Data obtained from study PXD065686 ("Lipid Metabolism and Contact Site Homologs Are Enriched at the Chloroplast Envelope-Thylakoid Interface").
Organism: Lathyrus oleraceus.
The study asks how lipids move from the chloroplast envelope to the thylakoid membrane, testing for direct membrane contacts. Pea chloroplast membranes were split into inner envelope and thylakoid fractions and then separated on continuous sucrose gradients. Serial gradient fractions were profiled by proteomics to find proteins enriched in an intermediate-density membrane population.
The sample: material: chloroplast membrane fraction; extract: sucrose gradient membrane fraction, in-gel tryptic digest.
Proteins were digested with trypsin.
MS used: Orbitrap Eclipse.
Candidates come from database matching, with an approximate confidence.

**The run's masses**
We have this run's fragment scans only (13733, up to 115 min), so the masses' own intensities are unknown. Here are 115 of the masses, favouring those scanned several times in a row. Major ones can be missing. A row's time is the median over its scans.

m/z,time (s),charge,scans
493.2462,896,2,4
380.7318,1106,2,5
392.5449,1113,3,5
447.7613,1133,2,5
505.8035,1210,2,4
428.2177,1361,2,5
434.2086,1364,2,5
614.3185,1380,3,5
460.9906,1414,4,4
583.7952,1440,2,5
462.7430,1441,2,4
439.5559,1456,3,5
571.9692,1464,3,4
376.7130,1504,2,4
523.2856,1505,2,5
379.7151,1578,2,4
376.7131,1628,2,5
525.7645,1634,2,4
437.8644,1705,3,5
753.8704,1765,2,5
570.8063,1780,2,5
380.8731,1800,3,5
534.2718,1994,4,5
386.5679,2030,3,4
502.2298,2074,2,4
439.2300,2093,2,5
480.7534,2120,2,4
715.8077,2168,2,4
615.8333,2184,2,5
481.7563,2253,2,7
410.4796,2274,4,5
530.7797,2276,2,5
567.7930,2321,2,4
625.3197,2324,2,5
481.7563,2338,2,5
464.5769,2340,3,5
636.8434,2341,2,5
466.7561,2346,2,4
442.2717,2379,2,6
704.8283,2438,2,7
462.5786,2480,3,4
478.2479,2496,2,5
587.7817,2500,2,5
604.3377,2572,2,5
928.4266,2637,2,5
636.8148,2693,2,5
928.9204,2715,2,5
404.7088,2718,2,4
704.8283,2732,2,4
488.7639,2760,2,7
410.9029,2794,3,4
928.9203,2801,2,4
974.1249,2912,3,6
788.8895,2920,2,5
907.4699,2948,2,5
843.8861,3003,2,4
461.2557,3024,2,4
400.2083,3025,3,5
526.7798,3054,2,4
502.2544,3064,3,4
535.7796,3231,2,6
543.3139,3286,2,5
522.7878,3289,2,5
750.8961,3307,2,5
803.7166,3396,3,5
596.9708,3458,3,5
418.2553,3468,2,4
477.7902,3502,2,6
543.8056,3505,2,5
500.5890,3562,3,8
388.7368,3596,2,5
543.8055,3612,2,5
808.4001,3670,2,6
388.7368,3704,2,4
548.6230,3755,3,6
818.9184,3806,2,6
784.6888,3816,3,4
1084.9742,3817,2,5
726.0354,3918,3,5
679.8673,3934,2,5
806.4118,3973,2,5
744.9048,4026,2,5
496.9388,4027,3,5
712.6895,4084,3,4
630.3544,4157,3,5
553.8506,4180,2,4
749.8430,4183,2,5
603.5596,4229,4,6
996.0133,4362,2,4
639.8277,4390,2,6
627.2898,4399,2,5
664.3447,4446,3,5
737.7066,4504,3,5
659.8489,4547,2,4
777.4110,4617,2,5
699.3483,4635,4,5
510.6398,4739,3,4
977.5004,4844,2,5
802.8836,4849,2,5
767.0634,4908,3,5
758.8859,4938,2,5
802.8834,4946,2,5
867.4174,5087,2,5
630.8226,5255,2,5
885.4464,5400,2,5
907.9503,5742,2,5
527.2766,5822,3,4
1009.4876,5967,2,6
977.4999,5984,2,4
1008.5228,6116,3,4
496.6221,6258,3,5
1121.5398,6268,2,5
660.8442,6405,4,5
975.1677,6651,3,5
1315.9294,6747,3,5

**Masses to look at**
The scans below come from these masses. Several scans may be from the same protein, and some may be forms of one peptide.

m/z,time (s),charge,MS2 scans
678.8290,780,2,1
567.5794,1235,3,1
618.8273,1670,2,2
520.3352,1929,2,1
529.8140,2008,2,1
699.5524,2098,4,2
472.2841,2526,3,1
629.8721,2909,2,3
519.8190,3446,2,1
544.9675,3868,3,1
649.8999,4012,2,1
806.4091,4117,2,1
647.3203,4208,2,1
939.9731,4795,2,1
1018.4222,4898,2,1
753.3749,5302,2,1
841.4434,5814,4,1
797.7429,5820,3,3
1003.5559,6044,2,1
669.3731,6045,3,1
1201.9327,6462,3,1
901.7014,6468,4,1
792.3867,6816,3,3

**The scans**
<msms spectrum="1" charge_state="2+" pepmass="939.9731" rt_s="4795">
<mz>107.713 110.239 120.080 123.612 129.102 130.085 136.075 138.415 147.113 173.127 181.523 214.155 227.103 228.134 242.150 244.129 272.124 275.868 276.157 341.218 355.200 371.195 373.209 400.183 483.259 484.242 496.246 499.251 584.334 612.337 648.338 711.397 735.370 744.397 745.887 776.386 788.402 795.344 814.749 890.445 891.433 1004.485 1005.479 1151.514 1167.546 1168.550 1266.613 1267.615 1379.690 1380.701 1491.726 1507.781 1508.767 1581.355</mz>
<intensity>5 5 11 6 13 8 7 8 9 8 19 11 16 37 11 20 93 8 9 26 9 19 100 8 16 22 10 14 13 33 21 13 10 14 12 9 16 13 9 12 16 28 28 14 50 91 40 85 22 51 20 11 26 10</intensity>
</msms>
Proposed peptides: unassigned

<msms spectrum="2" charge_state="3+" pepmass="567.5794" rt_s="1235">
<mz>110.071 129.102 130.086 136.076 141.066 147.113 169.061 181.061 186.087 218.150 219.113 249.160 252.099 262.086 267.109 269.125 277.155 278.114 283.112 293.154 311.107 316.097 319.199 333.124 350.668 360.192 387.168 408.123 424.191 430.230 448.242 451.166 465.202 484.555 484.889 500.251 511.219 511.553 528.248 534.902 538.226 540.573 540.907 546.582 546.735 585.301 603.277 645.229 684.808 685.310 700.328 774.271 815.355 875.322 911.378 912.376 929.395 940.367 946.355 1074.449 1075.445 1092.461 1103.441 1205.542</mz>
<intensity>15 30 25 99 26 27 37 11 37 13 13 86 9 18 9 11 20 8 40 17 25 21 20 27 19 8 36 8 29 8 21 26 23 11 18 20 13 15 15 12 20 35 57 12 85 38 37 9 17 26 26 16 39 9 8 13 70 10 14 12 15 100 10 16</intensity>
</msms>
Proposed peptides:
#1 ANM[Oxidation]YIYNDDHETAK (0.99)
Annotation:
110.071 H immonium
129.102 y1-H2O
130.086 y1-NH3
136.076 Y immonium
147.113 y1
169.061 b2-NH3
186.087 b2
218.150 y2
249.160 int. YI-CO
262.086 int. NM[Oxidation]
267.109 int. HE
269.125 b3-CH4SO
277.155 int. YI
278.114 int. YN
283.112 int. M[Oxidation]Y-CO
293.154 y5 2+
311.107 int. M[Oxidation]Y
316.097 b3-NH3
319.199 y3
333.124 b3
350.668 y6 2+
424.191 int. M[Oxidation]YI
430.230 y4-H2O
448.242 y4
465.202 y8 2+
538.226 y9-NH3 2+
546.735 y9 2+
585.301 y5
603.277 y10 2+
684.808 y11 2+
685.310 y11 2+ M+1
700.328 y6
815.355 y7
912.376 y8-NH3
929.395 y8
1074.449 y9-H2O
1075.445 y9-H2O M+1
1092.461 y9
1205.542 y10

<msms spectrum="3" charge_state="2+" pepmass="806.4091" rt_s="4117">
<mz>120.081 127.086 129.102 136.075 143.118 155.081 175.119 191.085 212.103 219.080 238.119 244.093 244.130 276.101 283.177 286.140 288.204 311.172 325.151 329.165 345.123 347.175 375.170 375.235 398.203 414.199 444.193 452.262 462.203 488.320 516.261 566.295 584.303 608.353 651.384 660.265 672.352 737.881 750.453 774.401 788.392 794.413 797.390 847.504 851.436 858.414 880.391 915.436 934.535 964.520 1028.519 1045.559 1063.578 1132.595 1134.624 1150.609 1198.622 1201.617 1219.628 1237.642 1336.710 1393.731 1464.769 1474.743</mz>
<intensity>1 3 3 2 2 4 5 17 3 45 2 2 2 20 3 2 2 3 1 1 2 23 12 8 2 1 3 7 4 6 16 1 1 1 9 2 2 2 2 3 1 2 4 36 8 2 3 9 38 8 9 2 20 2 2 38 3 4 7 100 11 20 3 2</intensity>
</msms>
Proposed peptides:
#1 M[Oxidation]AGVSSESPVYLSLR (0.99)
Annotation:
136.075 Y immonium
155.081 b2-CH4SO
175.119 y1
191.085 a2
212.103 b3-CH4SO
219.080 b2
244.130 int. GVS
276.101 b3
288.204 y2
311.172 b4-CH4SO
347.175 a4
375.170 b4
375.235 y3
398.203 b5-CH4SO
444.193 b5-H2O
462.203 b5
488.320 y4
651.384 y5
660.265 b7-H2O
750.453 y6
847.504 y7
934.535 y8
1045.559 y9-H2O
1063.578 y9
1132.595 y10-H2O
1150.609 y10
1219.628 y11-H2O
1237.642 y11
1336.710 y12
1393.731 y13
1464.769 y14
Likely interfering peptide: GLDQGILGGEGVPPM[Oxidation]R (2+, m/z 806.41): b3 286.140, b4 414.199, y4 516.261, b6 584.303, y6 672.352, y8 858.414, y9 915.436, y10 1028.519, y12 1198.622

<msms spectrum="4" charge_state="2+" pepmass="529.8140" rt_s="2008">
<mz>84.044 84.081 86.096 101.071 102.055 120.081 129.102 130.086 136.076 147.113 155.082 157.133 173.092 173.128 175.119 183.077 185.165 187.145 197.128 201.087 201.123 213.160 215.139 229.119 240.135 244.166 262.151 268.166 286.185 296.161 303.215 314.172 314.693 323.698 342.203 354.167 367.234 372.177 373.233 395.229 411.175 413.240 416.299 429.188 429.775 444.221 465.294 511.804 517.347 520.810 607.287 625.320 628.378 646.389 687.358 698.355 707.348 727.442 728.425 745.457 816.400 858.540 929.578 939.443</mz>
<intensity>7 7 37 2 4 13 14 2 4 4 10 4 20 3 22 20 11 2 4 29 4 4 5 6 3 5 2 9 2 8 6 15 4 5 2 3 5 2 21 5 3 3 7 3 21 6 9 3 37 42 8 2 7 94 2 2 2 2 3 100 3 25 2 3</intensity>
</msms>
Proposed peptides:
#1 EAIVETIKR (0.99)
Annotation:
84.044 E-H2O immonium
84.081 K-NH3 immonium
86.096 L/I immonium
102.055 a1
173.092 a2
175.119 y1
183.077 b2-H2O
185.165 int. IV-CO
187.145 int. TI-CO
197.128 int. TI-H2O
201.087 b2
201.123 int. VE-CO
213.160 int. IV
215.139 int. TI
229.119 int. VE
286.185 y2-NH3
296.161 b3-H2O
303.215 y2
314.172 b3
314.693 y5-H2O 2+
323.698 y5 2+
342.203 int. IVE
373.233 y6 2+
395.229 b4-H2O
413.240 b4
416.299 y3
429.775 y7 2+
465.294 y8 2+
517.347 y4
520.810 parent-H2O 2+
625.320 b6-H2O
628.378 y5-H2O
646.389 y5
727.442 y6-H2O
728.425 y6-NH3
745.457 y6
858.540 y7
929.578 y8

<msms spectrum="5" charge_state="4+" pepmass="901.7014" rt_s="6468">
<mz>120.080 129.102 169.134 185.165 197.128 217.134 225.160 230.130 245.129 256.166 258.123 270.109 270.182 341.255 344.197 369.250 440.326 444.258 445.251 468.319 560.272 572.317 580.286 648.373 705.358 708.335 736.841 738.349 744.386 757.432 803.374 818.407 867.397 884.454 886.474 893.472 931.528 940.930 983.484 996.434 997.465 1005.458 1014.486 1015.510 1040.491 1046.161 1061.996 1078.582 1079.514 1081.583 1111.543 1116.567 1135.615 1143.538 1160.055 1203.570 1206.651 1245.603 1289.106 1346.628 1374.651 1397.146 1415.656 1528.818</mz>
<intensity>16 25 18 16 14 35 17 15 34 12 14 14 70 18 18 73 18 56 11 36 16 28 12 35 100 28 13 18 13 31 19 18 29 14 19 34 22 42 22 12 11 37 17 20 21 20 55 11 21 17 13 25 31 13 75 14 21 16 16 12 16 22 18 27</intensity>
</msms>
Proposed peptides:
#1 GVLVVPFVTDGNSPVLEFEETEETEEGKQPATR (0.99)
Annotation:
120.080 F immonium
129.102 a2
169.134 int. VP-CO
197.128 int. VP
217.134 int. PF-CO
245.129 int. PF
270.182 b3
341.255 a4
344.197 int. VPF
369.250 b4
440.326 a5
444.258 y4
468.319 b5
560.272 int. PFVTD
572.317 y5
708.335 y18 3+
738.349 y13 2+
757.432 y7
867.397 y15 2+
886.474 y8
940.930 y16 2+
1005.458 y17 2+
1015.510 y9
1046.161 y28 3+
1061.996 y18 2+
1116.567 y10
1160.055 y20 2+
1203.570 y21 2+
1245.603 y11
1289.106 y23 2+
1346.628 y24 2+
1374.651 y12
1397.146 y25 2+

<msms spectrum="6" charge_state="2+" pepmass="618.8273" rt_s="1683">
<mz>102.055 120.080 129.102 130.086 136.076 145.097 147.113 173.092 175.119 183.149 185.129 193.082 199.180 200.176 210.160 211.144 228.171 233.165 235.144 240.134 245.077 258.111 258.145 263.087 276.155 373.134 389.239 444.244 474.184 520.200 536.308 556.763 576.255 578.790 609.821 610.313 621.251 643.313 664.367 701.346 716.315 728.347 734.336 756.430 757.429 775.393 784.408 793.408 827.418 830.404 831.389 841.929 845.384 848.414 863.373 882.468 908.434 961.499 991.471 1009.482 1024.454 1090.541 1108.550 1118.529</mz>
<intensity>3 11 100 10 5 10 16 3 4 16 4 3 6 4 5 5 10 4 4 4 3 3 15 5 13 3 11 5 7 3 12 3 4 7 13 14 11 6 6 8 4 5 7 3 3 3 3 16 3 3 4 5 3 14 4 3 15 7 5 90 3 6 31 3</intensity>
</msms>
Proposed peptides:
#1 KVTDEQFLEK (0.99)
Annotation:
102.055 E immonium
120.080 F immonium
129.102 y1-H2O
130.086 y1-NH3
147.113 y1
200.176 a2
210.160 b2-H2O
211.144 b2-NH3
228.171 b2
245.077 int. DE
258.145 y2-H2O
276.155 y2
373.134 int. DEQ
389.239 y3
444.244 b4
474.184 int. TDEQ
520.200 int. DEQF
536.308 y4
609.821 parent-H2O 2+
610.313 parent-NH3 2+
664.367 y5
701.346 b6
775.393 y6-H2O
793.408 y6
830.404 b7-H2O
831.389 b7-NH3
848.414 b7
908.434 y7
961.499 b8
991.471 y8-H2O
1009.482 y8
1090.541 b9
1108.550 y9

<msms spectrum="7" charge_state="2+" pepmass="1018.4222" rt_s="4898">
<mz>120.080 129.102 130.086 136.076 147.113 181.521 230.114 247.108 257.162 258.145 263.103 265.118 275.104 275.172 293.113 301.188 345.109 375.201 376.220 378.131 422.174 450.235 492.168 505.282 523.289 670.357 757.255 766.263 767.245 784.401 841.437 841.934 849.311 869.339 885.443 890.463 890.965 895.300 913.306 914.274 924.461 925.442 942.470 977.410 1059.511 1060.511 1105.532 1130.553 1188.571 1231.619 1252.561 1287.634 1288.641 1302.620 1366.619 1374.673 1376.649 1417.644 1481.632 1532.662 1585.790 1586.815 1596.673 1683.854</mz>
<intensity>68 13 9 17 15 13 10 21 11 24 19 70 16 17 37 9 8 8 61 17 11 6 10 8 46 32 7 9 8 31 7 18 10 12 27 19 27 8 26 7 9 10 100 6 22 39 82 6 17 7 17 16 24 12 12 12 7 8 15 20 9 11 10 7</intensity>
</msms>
Proposed peptides:
#1 EYFDDNM[Oxidation]YGTNFFTQK (0.99)
Annotation:
120.080 F immonium
129.102 y1-H2O
130.086 y1-NH3
136.076 Y immonium
147.113 y1
230.114 int. TQ
257.162 y2-H2O
258.145 y2-NH3
263.103 int. FD
265.118 a2
275.104 b2-H2O
275.172 y2
293.113 b2
376.220 y3
378.131 int. FDD
422.174 b3-H2O
505.282 y4-H2O
523.289 y4
670.357 y5
766.263 b6-H2O
784.401 y6
885.443 y7
913.306 b7-H2O
924.461 y8-H2O
925.442 y8-NH3
942.470 y8
1105.532 y9
1188.571 y10-CH4SO
1252.561 y10
1302.620 y11-CH4SO
1366.619 y11
1417.644 y12-CH4SO
1481.632 y12
1532.662 y13-CH4SO
1596.673 y13

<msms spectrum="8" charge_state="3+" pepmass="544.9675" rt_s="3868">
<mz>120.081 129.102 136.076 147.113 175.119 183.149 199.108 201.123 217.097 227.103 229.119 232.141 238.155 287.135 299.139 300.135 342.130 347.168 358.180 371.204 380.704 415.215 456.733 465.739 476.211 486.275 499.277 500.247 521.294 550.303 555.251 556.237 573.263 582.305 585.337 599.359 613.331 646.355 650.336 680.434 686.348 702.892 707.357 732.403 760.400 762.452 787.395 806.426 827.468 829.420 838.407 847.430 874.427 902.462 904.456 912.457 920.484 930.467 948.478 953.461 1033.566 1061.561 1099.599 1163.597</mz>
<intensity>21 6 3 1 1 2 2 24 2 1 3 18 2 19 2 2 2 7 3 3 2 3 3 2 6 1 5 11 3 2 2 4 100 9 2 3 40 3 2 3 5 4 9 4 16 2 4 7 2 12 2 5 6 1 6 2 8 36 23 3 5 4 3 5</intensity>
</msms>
Proposed peptides:
#1 DILKPIM[Oxidation]VGESSSLK (0.99)
Annotation:
129.102 y1-H2O
147.113 y1
201.123 a2
229.119 b2
521.294 y5
550.303 y11-CH4SO 2+
582.305 y11 2+
646.355 y12 2+
650.336 y6
680.434 b6
702.892 y13 2+
707.357 y7
806.426 y8
827.468 b7
953.461 y9
1099.599 y11-CH4SO
1163.597 y11
Likely interfering peptide: RVDELFSTIPEDGR (3+, m/z 545.28): y1 175.119, y2 232.141, y3 347.168, b3 371.204, y4 476.211, b4 500.247, y5 573.263, b5 613.331, y6 686.348, b6 760.400, y7 787.395, b7 847.430, y8 874.427, b8 948.478, b9 1061.561

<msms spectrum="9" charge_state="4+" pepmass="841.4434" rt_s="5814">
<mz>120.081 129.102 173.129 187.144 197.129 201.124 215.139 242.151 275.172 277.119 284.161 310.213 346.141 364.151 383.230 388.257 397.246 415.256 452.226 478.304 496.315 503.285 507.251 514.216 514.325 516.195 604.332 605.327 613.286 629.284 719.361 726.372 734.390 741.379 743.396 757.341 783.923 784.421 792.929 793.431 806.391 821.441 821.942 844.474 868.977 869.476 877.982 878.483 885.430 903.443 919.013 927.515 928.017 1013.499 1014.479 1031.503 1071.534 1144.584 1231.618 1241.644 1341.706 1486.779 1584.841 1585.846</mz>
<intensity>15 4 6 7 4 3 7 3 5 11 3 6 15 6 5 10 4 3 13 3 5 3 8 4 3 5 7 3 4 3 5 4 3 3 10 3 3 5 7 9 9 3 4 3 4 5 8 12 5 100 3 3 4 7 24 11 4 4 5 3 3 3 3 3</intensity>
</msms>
Proposed peptides: not identified
Some peaks fit a peptide that may have been co-isolated: ITLSVTQTKPETGEVIGVFESIQPSDTDLGAK (4+, m/z 840.94): b2 215.139, y3 275.172, y4 388.257, b4 415.256, y5 503.285, b5 514.325, y6 604.332, y7 719.361, y8 806.391, b8 844.474, y9 903.443, y10 1031.503, y11 1144.584, y12 1231.618, b15 1584.841

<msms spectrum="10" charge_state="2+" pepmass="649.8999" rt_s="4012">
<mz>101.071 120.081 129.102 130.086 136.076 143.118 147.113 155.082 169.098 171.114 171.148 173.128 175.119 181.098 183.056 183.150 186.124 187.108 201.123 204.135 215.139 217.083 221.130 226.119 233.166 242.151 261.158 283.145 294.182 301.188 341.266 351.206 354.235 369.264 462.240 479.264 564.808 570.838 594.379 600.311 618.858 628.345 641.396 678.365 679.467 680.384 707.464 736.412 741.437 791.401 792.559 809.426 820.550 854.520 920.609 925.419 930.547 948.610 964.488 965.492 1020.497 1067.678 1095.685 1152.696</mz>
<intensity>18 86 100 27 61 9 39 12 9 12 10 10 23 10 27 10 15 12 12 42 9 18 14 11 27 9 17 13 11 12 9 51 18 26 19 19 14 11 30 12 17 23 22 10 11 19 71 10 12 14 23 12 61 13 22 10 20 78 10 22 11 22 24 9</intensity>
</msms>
Proposed peptides:
#1 RIVPQLIQFGK (0.99)
Annotation:
101.071 Q immonium
120.081 F immonium
129.102 y1-H2O
130.086 y1-NH3
147.113 y1
186.124 y2-H2O
187.108 y2-NH3
204.135 y2
226.119 int. PQ
242.151 int. QL
341.266 a3
351.206 y3
354.235 b6 2+
369.264 b3
462.240 y4-NH3
479.264 y4
594.379 b5
641.396 parent-NH3 2+
679.467 a6
707.464 b6
820.550 b7
920.609 a8
930.547 y8
948.610 b8
1067.678 a9
1095.685 b9
1152.696 b10

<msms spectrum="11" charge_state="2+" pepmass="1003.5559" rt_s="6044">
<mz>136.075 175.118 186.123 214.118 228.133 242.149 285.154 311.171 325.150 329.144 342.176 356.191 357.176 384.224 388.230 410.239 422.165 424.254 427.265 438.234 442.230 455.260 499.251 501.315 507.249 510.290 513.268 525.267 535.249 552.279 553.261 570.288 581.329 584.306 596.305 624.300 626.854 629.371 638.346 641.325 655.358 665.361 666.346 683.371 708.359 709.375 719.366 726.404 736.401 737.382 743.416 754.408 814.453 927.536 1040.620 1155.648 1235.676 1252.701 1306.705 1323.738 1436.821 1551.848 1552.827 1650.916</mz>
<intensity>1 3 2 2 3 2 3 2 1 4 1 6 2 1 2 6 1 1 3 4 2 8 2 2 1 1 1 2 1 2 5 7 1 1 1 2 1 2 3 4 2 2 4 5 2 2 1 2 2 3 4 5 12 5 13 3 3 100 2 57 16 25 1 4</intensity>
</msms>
Proposed peptides:
#1 AGLNVDIAPDLIANQLNVR (0.99)
Annotation:
175.118 y1
186.123 int. NV-CO
214.118 int. NV
228.133 int. LN
242.149 b3
285.154 int. GLN
329.144 int. NVD
356.191 b4
384.224 int. GLNV
388.230 y3
427.265 a5
438.234 b5-NH3
442.230 int. LNVD
455.260 b5
501.315 y4
510.290 int. PDLIA
552.279 b6-H2O
553.261 b6-NH3
570.288 b6
626.854 y11 2+
629.371 y5
665.361 b7-H2O
666.346 b7-NH3
683.371 b7
736.401 b8-H2O
737.382 b8-NH3
743.416 y6
754.408 b8
814.453 y7
927.536 y8
1040.620 y9
1155.648 y10
1235.676 y11-NH3
1252.701 y11
1306.705 y12-NH3
1323.738 y12
1436.821 y13
1551.848 y14
1650.916 y15

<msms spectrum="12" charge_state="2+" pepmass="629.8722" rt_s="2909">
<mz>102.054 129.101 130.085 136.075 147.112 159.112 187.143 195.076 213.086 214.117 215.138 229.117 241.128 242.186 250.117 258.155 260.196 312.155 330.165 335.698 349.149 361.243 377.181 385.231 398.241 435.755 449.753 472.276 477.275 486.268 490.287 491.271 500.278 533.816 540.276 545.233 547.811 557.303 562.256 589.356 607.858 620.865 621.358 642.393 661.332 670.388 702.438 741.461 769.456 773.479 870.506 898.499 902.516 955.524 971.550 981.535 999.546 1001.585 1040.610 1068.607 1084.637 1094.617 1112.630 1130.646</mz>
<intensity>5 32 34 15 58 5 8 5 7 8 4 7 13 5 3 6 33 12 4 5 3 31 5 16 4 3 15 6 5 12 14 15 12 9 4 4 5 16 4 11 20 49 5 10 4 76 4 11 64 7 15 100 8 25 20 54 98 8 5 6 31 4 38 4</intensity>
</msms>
Proposed peptides:
#1 TRVEAIVETIK (0.99)
Annotation:
102.054 E immonium
129.101 y1-H2O
130.085 y1-NH3
147.112 y1
187.143 int. TI-CO
215.138 int. TI
229.117 int. VE
241.128 b2-NH3
242.186 y2-H2O
258.155 b2
260.196 y2
312.155 int. VET-H2O
330.165 int. VET
335.698 b6 2+
361.243 y3
385.231 b7 2+
449.753 b8 2+
472.276 y4-H2O
486.268 b4
490.287 y4
491.271 b9-H2O 2+
500.278 b9 2+
540.276 b5-NH3
547.811 b10-H2O 2+
557.303 b5
589.356 y5
620.865 parent-H2O 2+
621.358 parent-NH3 2+
642.393 a6
670.388 b6
702.438 y6
741.461 a7
769.456 b7
773.479 y7
870.506 a8
898.499 b8
902.516 y8
971.550 a9
981.535 b9-H2O
999.546 b9
1001.585 y9
1084.637 a10
1094.617 b10-H2O
1112.630 b10

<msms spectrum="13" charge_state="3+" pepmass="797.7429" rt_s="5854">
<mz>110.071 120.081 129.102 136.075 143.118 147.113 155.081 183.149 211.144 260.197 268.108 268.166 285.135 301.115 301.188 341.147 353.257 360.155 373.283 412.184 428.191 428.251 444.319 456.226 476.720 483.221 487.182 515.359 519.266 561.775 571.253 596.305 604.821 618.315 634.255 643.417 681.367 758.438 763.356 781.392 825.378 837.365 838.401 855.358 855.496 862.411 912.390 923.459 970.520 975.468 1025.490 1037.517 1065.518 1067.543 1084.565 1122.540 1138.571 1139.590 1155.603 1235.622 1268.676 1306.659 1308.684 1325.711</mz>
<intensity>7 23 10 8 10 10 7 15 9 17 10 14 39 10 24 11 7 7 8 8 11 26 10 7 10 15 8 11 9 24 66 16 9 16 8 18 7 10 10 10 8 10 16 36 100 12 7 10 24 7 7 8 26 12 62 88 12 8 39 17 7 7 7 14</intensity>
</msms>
Proposed peptides: unknown
Some peaks fit a peptide that may have been co-isolated: FHPGGPFDPLGLANDPDQAAILK (3+, m/z 797.41): y1 147.113, y2 260.197, b2 285.135, y3 373.283, y4 444.319, y5 515.359, y6 643.417, y7 758.438, y8 855.496, y9 970.520, b10 1065.518, y10 1084.565, b11 1122.540, y11 1155.603, b12 1235.622, y12 1268.676, b13 1306.659, y13 1325.711

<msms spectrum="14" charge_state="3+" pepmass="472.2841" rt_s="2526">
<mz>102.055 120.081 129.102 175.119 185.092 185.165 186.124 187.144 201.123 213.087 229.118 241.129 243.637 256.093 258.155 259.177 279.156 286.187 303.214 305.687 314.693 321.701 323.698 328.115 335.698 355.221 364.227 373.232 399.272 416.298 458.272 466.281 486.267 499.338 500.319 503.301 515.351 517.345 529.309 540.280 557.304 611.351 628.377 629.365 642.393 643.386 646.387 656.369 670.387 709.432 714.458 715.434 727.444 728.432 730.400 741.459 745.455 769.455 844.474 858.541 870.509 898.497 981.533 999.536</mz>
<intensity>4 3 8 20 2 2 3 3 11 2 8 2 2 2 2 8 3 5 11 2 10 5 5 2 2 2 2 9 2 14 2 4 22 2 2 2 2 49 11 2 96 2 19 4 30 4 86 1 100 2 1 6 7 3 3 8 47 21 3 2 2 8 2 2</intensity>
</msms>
Relative to scan 12, the neutral mass is about 156.10 Da heavier. Recurring here: scan 12's b2, b4, b5, b6, b6 2+, b7 and b8. Shifted by that mass: scan 12's y1 to 303.214 (y2 here), y2 to 416.298 (y3 here), y3 to 517.345 (y4 here), y4 to 646.387 (y5 here), y5 to 745.455 (y6 here).
Proposed peptides:
#1 TRVEAIVETIKR (0.99)
Annotation:
102.055 E immonium
175.119 y1
201.123 int. VE-CO
229.118 int. VE
241.129 b2-NH3
243.637 b4 2+
258.155 b2
259.177 y4 2+
279.156 b5 2+
286.187 y2-NH3
303.214 y2
314.693 y5-H2O 2+
323.698 y5 2+
335.698 b6 2+
364.227 y6-H2O 2+
373.232 y6 2+
399.272 y3-NH3
416.298 y3
458.272 a4
466.281 parent-H2O 3+
486.267 b4
499.338 y4-H2O
500.319 y4-NH3
517.345 y4
529.309 a5
540.280 b5-NH3
557.304 b5
628.377 y5-H2O
629.365 y5-NH3
642.393 a6
646.387 y5
670.387 b6
727.444 y6-H2O
728.432 y6-NH3
741.459 a7
745.455 y6
769.455 b7
858.541 y7
870.509 a8
898.497 b8
981.533 b9-H2O

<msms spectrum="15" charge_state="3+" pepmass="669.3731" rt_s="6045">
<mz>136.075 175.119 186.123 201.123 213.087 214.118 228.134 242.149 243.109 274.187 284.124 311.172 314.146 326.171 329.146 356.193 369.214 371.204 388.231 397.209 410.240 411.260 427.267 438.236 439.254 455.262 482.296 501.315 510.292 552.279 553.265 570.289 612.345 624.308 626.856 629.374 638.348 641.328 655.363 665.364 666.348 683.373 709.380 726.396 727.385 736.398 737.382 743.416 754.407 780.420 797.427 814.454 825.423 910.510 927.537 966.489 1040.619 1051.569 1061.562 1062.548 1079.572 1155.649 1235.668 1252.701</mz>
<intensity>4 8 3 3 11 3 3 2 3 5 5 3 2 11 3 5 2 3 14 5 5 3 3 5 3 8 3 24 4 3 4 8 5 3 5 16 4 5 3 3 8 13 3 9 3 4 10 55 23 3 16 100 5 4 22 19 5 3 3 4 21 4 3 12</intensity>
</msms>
Same neutral mass as scan 11, in a different charge state and at about the same time. Shared peaks include that scan's y5, y6, y7, y8, y9, y10, y11 and y11 2+.
Proposed peptides:
#1 AGLNVDIAPDLIANQLNVR (0.99)
Annotation:
175.119 y1
186.123 int. NV-CO
213.087 int. PD
214.118 int. NV
228.134 int. LN
242.149 b3
243.109 int. NQ
274.187 y2
284.124 int. APD
314.146 int. ANQ
326.171 int. PDL
329.146 int. NVD
356.193 b4
371.204 y3-NH3
388.231 y3
397.209 int. DIAP
427.267 a5
438.236 b5-NH3
439.254 int. PDLI
455.262 b5
501.315 y4
510.292 int. PDLIA
552.279 b6-H2O
553.265 b6-NH3
570.289 b6
612.345 y5-NH3
626.856 y11 2+
629.374 y5
665.364 b7-H2O
666.348 b7-NH3
683.373 b7
726.396 y6-NH3
736.398 b8-H2O
737.382 b8-NH3
743.416 y6
754.407 b8
797.427 y7-NH3
814.454 y7
910.510 y8-NH3
927.537 y8
966.489 b10
1040.619 y9
1061.562 b11-H2O
1062.548 b11-NH3
1079.572 b11
1155.649 y10
1235.668 y11-NH3
1252.701 y11

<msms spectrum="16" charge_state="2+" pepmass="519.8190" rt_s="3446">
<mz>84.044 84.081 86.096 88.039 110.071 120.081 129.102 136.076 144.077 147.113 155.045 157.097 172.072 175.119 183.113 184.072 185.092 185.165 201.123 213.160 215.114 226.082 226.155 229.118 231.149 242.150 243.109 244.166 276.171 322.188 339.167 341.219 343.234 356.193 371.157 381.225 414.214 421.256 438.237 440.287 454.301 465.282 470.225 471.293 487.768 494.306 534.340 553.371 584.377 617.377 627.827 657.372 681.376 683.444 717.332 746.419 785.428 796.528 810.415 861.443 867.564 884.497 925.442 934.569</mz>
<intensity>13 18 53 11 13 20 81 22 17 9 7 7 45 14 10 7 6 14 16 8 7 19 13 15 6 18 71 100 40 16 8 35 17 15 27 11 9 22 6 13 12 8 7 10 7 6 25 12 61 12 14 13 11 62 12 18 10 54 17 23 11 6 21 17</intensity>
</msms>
Proposed peptides:
#1 NGALVLQVPK (0.99)
Annotation:
84.044 Q-NH3 immonium
84.081 K-NH3 immonium
86.096 L/I immonium
129.102 y1-H2O
144.077 a2
147.113 y1
155.045 b2-NH3
172.072 b2
185.165 int. LV-CO
213.160 int. LV
215.114 a3
226.082 b3-NH3
226.155 y2-H2O
242.150 int. LQ
243.109 b3
244.166 y2
339.167 b4-NH3
341.219 int. VLQ
343.234 y3
356.193 b4
438.237 b5-NH3
440.287 int. VLQV
454.301 int. LVLQ
471.293 y4
584.377 y5
683.444 y6
796.528 y7
867.564 y8
Likely interfering peptide: LDEM[Oxidation]IVFR (2+, m/z 519.77): y1 175.119, b2 229.118, y2 322.188, y3 421.256, y4 534.340, y5 681.376, y6 810.415, y7 925.442

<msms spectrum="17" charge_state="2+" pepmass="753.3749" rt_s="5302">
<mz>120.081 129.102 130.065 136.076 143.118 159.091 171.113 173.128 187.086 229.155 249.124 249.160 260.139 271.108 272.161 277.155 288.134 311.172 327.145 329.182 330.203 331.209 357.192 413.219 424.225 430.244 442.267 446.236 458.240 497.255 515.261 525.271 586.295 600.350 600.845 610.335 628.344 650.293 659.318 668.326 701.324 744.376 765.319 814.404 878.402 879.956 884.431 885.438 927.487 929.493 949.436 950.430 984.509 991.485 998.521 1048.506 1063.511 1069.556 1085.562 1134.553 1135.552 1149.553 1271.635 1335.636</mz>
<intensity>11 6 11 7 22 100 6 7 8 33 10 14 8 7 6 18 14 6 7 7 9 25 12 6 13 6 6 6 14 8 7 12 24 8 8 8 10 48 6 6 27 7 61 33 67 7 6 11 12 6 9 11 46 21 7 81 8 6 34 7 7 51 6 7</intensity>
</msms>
Proposed peptides:
#1 GIWTGLLDGM[Oxidation]DGRV (0.99)
Annotation:
143.118 a2
159.091 W immonium
171.113 b2
260.139 int. WT-CO
272.161 int. TGL
288.134 int. WT
331.209 y3
357.192 b3
430.244 a4
446.236 y4
458.240 b4
497.255 b5-H2O
515.261 b5
586.295 y6-CH4SO
600.350 a6
610.335 b6-H2O
628.344 b6
650.293 y6
659.318 y12-H2O 2+
668.326 y12 2+
701.324 y7-CH4SO
744.376 parent-H2O 2+
765.319 y7
814.404 y8-CH4SO
878.402 y8
927.487 y9-CH4SO
984.509 y10-CH4SO
991.485 y9
1048.506 y10
1085.562 y11-CH4SO
1149.553 y11
1271.635 y12-CH4SO
1335.636 y12

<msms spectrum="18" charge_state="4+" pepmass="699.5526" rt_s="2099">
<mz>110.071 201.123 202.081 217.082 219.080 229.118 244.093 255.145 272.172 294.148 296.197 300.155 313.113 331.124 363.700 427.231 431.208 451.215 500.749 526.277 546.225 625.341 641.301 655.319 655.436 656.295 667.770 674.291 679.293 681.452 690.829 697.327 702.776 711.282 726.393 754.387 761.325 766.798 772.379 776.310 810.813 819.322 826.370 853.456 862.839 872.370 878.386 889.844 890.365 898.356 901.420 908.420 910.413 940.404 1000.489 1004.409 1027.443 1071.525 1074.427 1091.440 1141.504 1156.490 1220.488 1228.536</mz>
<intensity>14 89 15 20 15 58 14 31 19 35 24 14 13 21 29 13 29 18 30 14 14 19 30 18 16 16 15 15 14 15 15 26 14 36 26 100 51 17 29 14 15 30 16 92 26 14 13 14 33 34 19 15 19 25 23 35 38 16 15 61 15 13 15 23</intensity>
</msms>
Proposed peptides:
#1 VEAFHGLVM[Oxidation]ASSESNESNESNEHM[Oxidation]K (0.99)
Annotation:
110.071 H immonium
201.123 a2
202.081 int. SN
217.082 int. SE
219.080 int. M[Oxidation]A
229.118 b2
244.093 int. NE
294.148 y2
300.155 b3
313.113 int. ESN-H2O
331.124 int. ESN
427.231 b8 2+
431.208 y3
500.749 b9 2+
546.225 y9 2+
641.301 b6
667.770 y11 2+
674.291 y5
697.327 y6-CH4SO
702.776 y12-NH3 2+
711.282 y12 2+
726.393 a7
754.387 b7
761.325 y6
766.798 y13-H2O 2+
810.813 y14-NH3 2+
819.322 y14 2+
826.370 y7-CH4SO
853.456 b8
862.839 y15 2+
889.844 y16-NH3 2+
890.365 y7
898.356 y16 2+
1000.489 b9
1004.409 y8
1027.443 y9-CH4SO
1071.525 b10
1091.440 y9
1156.490 y10-CH4SO
1220.488 y10

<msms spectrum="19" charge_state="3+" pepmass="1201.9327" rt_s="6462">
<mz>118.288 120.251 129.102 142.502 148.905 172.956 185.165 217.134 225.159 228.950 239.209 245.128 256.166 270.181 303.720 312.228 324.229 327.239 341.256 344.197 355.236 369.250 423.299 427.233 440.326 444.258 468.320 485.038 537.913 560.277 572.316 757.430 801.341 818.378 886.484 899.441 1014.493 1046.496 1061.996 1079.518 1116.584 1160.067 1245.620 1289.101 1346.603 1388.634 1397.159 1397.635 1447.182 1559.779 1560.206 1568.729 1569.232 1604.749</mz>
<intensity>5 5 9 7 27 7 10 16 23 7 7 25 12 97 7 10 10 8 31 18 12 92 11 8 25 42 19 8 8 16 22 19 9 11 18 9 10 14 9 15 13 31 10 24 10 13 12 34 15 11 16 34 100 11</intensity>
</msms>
Same neutral mass as scan 5, at another charge and at about the same time. Recurring here: scan 5's y8, y10, y11, y18 2+, y20 2+, y23 2+, y24 2+ and y25 2+.
Proposed peptides:
#1 GVLVVPFVTDGNSPVLEFEETEETEEGKQPATR (0.90)
Annotation:
129.102 a2
217.134 int. PF-CO
245.128 int. PF
270.181 b3
312.228 int. VLV
341.256 a4
344.197 int. VPF
369.250 b4
427.233 y4-NH3
440.326 a5
444.258 y4
468.320 b5
560.277 int. PFVTD
572.316 y5
757.430 y7
886.484 y8
1061.996 y18 2+
1116.584 y10
1160.067 y20 2+
1245.620 y11
1289.101 y23 2+
1346.603 y24 2+
1388.634 y25-NH3 2+
1397.159 y25 2+
1560.206 y28-NH3 2+
1568.729 y28 2+
1569.232 y28 2+ M+1
1604.749 y14

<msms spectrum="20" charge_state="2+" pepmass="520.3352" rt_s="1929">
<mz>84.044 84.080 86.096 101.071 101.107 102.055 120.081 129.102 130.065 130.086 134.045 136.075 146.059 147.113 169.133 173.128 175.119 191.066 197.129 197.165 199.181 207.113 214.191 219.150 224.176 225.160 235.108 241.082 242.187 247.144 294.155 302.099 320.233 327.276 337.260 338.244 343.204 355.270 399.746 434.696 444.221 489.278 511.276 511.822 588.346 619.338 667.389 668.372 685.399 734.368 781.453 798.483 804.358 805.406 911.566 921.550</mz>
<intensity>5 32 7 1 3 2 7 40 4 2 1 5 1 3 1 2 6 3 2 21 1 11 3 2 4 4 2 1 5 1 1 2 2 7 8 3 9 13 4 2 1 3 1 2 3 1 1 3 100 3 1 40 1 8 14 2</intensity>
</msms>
Proposed peptides:
#1 KIIPVNSLR (0.99)
Annotation:
84.080 K-NH3 immonium
86.096 L/I immonium
101.107 a1
169.133 int. PV-CO
175.119 y1
197.129 int. PV
214.191 a2
224.176 b2-H2O
225.160 b2-NH3
242.187 b2
327.276 a3
337.260 b3-H2O
338.244 b3-NH3
343.204 y6 2+
355.270 b3
399.746 y7 2+
489.278 y4
511.822 parent-NH3 2+
588.346 y5
667.389 y6-H2O
668.372 y6-NH3
685.399 y6
781.453 y7-NH3
798.483 y7
911.566 y8

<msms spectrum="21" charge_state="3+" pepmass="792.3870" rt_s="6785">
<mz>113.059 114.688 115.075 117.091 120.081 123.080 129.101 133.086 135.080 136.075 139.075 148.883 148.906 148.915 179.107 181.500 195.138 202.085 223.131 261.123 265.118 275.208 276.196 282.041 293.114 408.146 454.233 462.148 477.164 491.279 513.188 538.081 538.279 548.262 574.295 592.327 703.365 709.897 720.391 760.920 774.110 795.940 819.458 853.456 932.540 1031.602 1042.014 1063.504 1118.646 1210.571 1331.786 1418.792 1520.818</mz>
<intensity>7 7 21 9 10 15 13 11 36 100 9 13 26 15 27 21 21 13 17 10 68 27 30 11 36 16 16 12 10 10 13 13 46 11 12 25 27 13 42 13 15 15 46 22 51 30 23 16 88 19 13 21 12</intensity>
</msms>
Proposed peptides: unidentified
Some peaks fit a peptide that may have been co-isolated: YEDNFDATSNVSVLVQTTDKK (3+, m/z 792.05): y2 275.208, b2 293.114, y4 491.279, y5 592.327, y6 720.391, y7 819.458, y8 932.540, y10 1118.646, y13 1418.792

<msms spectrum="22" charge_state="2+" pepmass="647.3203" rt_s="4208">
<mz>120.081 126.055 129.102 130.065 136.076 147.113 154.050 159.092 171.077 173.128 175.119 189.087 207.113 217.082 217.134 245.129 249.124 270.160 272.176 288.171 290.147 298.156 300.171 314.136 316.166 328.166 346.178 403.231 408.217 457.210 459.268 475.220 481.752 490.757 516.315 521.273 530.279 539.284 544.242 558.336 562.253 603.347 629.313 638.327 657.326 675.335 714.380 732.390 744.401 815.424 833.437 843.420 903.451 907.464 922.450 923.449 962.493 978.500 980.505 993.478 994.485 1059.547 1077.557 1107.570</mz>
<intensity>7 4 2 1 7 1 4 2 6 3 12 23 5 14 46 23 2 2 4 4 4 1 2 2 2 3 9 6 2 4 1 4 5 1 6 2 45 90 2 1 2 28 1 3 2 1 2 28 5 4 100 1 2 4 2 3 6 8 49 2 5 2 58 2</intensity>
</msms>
Proposed peptides:
#1 SEPFTESLLDR (0.99)
Annotation:
120.081 F immonium
175.119 y1
189.087 a2
217.082 b2
217.134 int. PF-CO
245.129 int. PF
249.124 int. FT
290.147 y2
314.136 b3
328.166 int. PFT-H2O
346.178 int. PFT
403.231 y3
408.217 y7-H2O 2+
475.220 int. EPFT
481.752 y8-H2O 2+
490.757 y8 2+
516.315 y4
530.279 y9-H2O 2+
539.284 y9 2+
544.242 b5-H2O
562.253 b5
603.347 y5
675.335 int. PFTESL
714.380 y6-H2O
732.390 y6
815.424 y7-H2O
833.437 y7
962.493 y8-H2O
980.505 y8
1059.547 y9-H2O
1077.557 y9

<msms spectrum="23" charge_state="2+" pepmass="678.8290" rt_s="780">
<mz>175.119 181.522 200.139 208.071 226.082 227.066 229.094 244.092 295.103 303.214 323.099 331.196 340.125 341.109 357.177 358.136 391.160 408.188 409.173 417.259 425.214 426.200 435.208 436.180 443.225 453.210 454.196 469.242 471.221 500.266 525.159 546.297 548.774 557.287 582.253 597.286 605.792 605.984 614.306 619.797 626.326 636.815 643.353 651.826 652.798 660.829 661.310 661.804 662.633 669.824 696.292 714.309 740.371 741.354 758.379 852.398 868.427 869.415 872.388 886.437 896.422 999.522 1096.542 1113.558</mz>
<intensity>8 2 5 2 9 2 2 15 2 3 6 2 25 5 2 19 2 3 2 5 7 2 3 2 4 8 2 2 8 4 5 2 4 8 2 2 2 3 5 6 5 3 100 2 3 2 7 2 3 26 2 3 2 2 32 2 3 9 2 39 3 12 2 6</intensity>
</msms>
Proposed peptides:
#1 ENNLQDPENKR (0.99)
Annotation:
175.119 y1
226.082 b2-H2O
227.066 b2-NH3
229.094 int. NN
244.092 b2
303.214 y2
340.125 b3-H2O
341.109 b3-NH3
357.177 int. LQD
358.136 b3
417.259 y3
435.208 y7-NH3 2+
443.225 a4
453.210 b4-H2O
454.196 b4-NH3
469.242 int. PENK
471.221 b4
500.266 y8 2+
546.297 y4
548.774 y9-NH3 2+
557.287 y9 2+
582.253 b5-NH3
605.792 y10-NH3 2+
614.306 y10 2+
626.326 y5-NH3
643.353 y5
669.824 parent-H2O 2+
696.292 b6-H2O
714.309 b6
740.371 y6-H2O
741.354 y6-NH3
758.379 y6
868.427 y7-H2O
869.415 y7-NH3
886.437 y7
999.522 y8
1096.542 y9-NH3
1113.558 y9

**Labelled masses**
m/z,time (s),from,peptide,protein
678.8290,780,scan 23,ENNLQDPENKR,DM2 domain-containing protein (A0A9D5AYQ2)
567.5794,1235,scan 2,ANM[Oxidation]YIYNDDHETAK,Chloroplast lumen common family protein (A0A9D5B0S9)
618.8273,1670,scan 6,KVTDEQFLEK,Uncharacterized protein (A0A9D5A426)
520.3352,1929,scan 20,KIIPVNSLR,"Protein LOW PSII ACCUMULATION 1, chloroplastic (A0A9D4W6R8)"
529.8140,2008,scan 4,EAIVETIKR,atpE
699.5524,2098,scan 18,VEAFHGLVM[Oxidation]ASSESNESNESNEHM[Oxidation]K,Chloroplast lumen common family protein (A0A9D5B0S9)
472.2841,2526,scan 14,TRVEAIVETIKR,atpE
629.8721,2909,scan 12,TRVEAIVETIK,atpE
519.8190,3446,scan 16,NGALVLQVPK,Protease Do-like 8 (A0A9D5BG97)
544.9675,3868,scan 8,DILKPIM[Oxidation]VGESSSLK,Protease Do-like 8 (A0A9D5BG97)
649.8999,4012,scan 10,RIVPQLIQFGK,Protease Do-like 8 (A0A9D5BG97)
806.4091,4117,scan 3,M[Oxidation]AGVSSESPVYLSLR,"Protein LOW PSII ACCUMULATION 1, chloroplastic (A0A9D4W6R8)"
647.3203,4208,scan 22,SEPFTESLLDR,"Protein LOW PSII ACCUMULATION 1, chloroplastic (A0A9D4W6R8)"
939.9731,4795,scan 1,unlabelled,-
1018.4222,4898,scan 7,EYFDDNM[Oxidation]YGTNFFTQK,Chloroplast lumen common family protein (A0A9D5B0S9)
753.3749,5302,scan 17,GIWTGLLDGM[Oxidation]DGRV,"Protein LOW PSII ACCUMULATION 1, chloroplastic (A0A9D4W6R8)"
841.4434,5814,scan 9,unlabelled,-
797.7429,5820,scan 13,unlabelled,-
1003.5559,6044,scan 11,AGLNVDIAPDLIANQLNVR,Protease Do-like 8 (A0A9D5BG97)
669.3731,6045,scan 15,AGLNVDIAPDLIANQLNVR,Protease Do-like 8 (A0A9D5BG97)
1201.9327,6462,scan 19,GVLVVPFVTDGNSPVLEFEETEETEEGKQPATR,"Protein LOW PSII ACCUMULATION 1, chloroplastic (A0A9D4W6R8)"
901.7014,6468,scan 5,GVLVVPFVTDGNSPVLEFEETEETEEGKQPATR,"Protein LOW PSII ACCUMULATION 1, chloroplastic (A0A9D4W6R8)"
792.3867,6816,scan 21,unlabelled,-

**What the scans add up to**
- Scans 2, 7 and 18: 3 peptides of Chloroplast lumen common family protein (KIW84_031785, A0A9D5B0S9). These scans cover residues 186-199, 213-237 and 332-347 of its 357 residues.
- Scans 3, 5, 17, 19, 20 and 22: 5 peptides of Protein LOW PSII ACCUMULATION 1, chloroplastic (KIW84_061779, A0A9D4W6R8). These scans cover residues 171-179, 201-244, 269-283 and 310-323 of its 323 residues.
- Scans 4, 12 and 14: 3 peptides of ATP synthase epsilon chain, chloroplastic (atpE, P05039). These scans cover residues 124-135 of its 137 residues.
- Scans 8, 10, 11, 15 and 16: 4 peptides of Protease Do-like 8 (KIW84_011892, A0A9D5BG97). These scans cover residues 229-243, 335-345 and 349-377 of its 452 residues.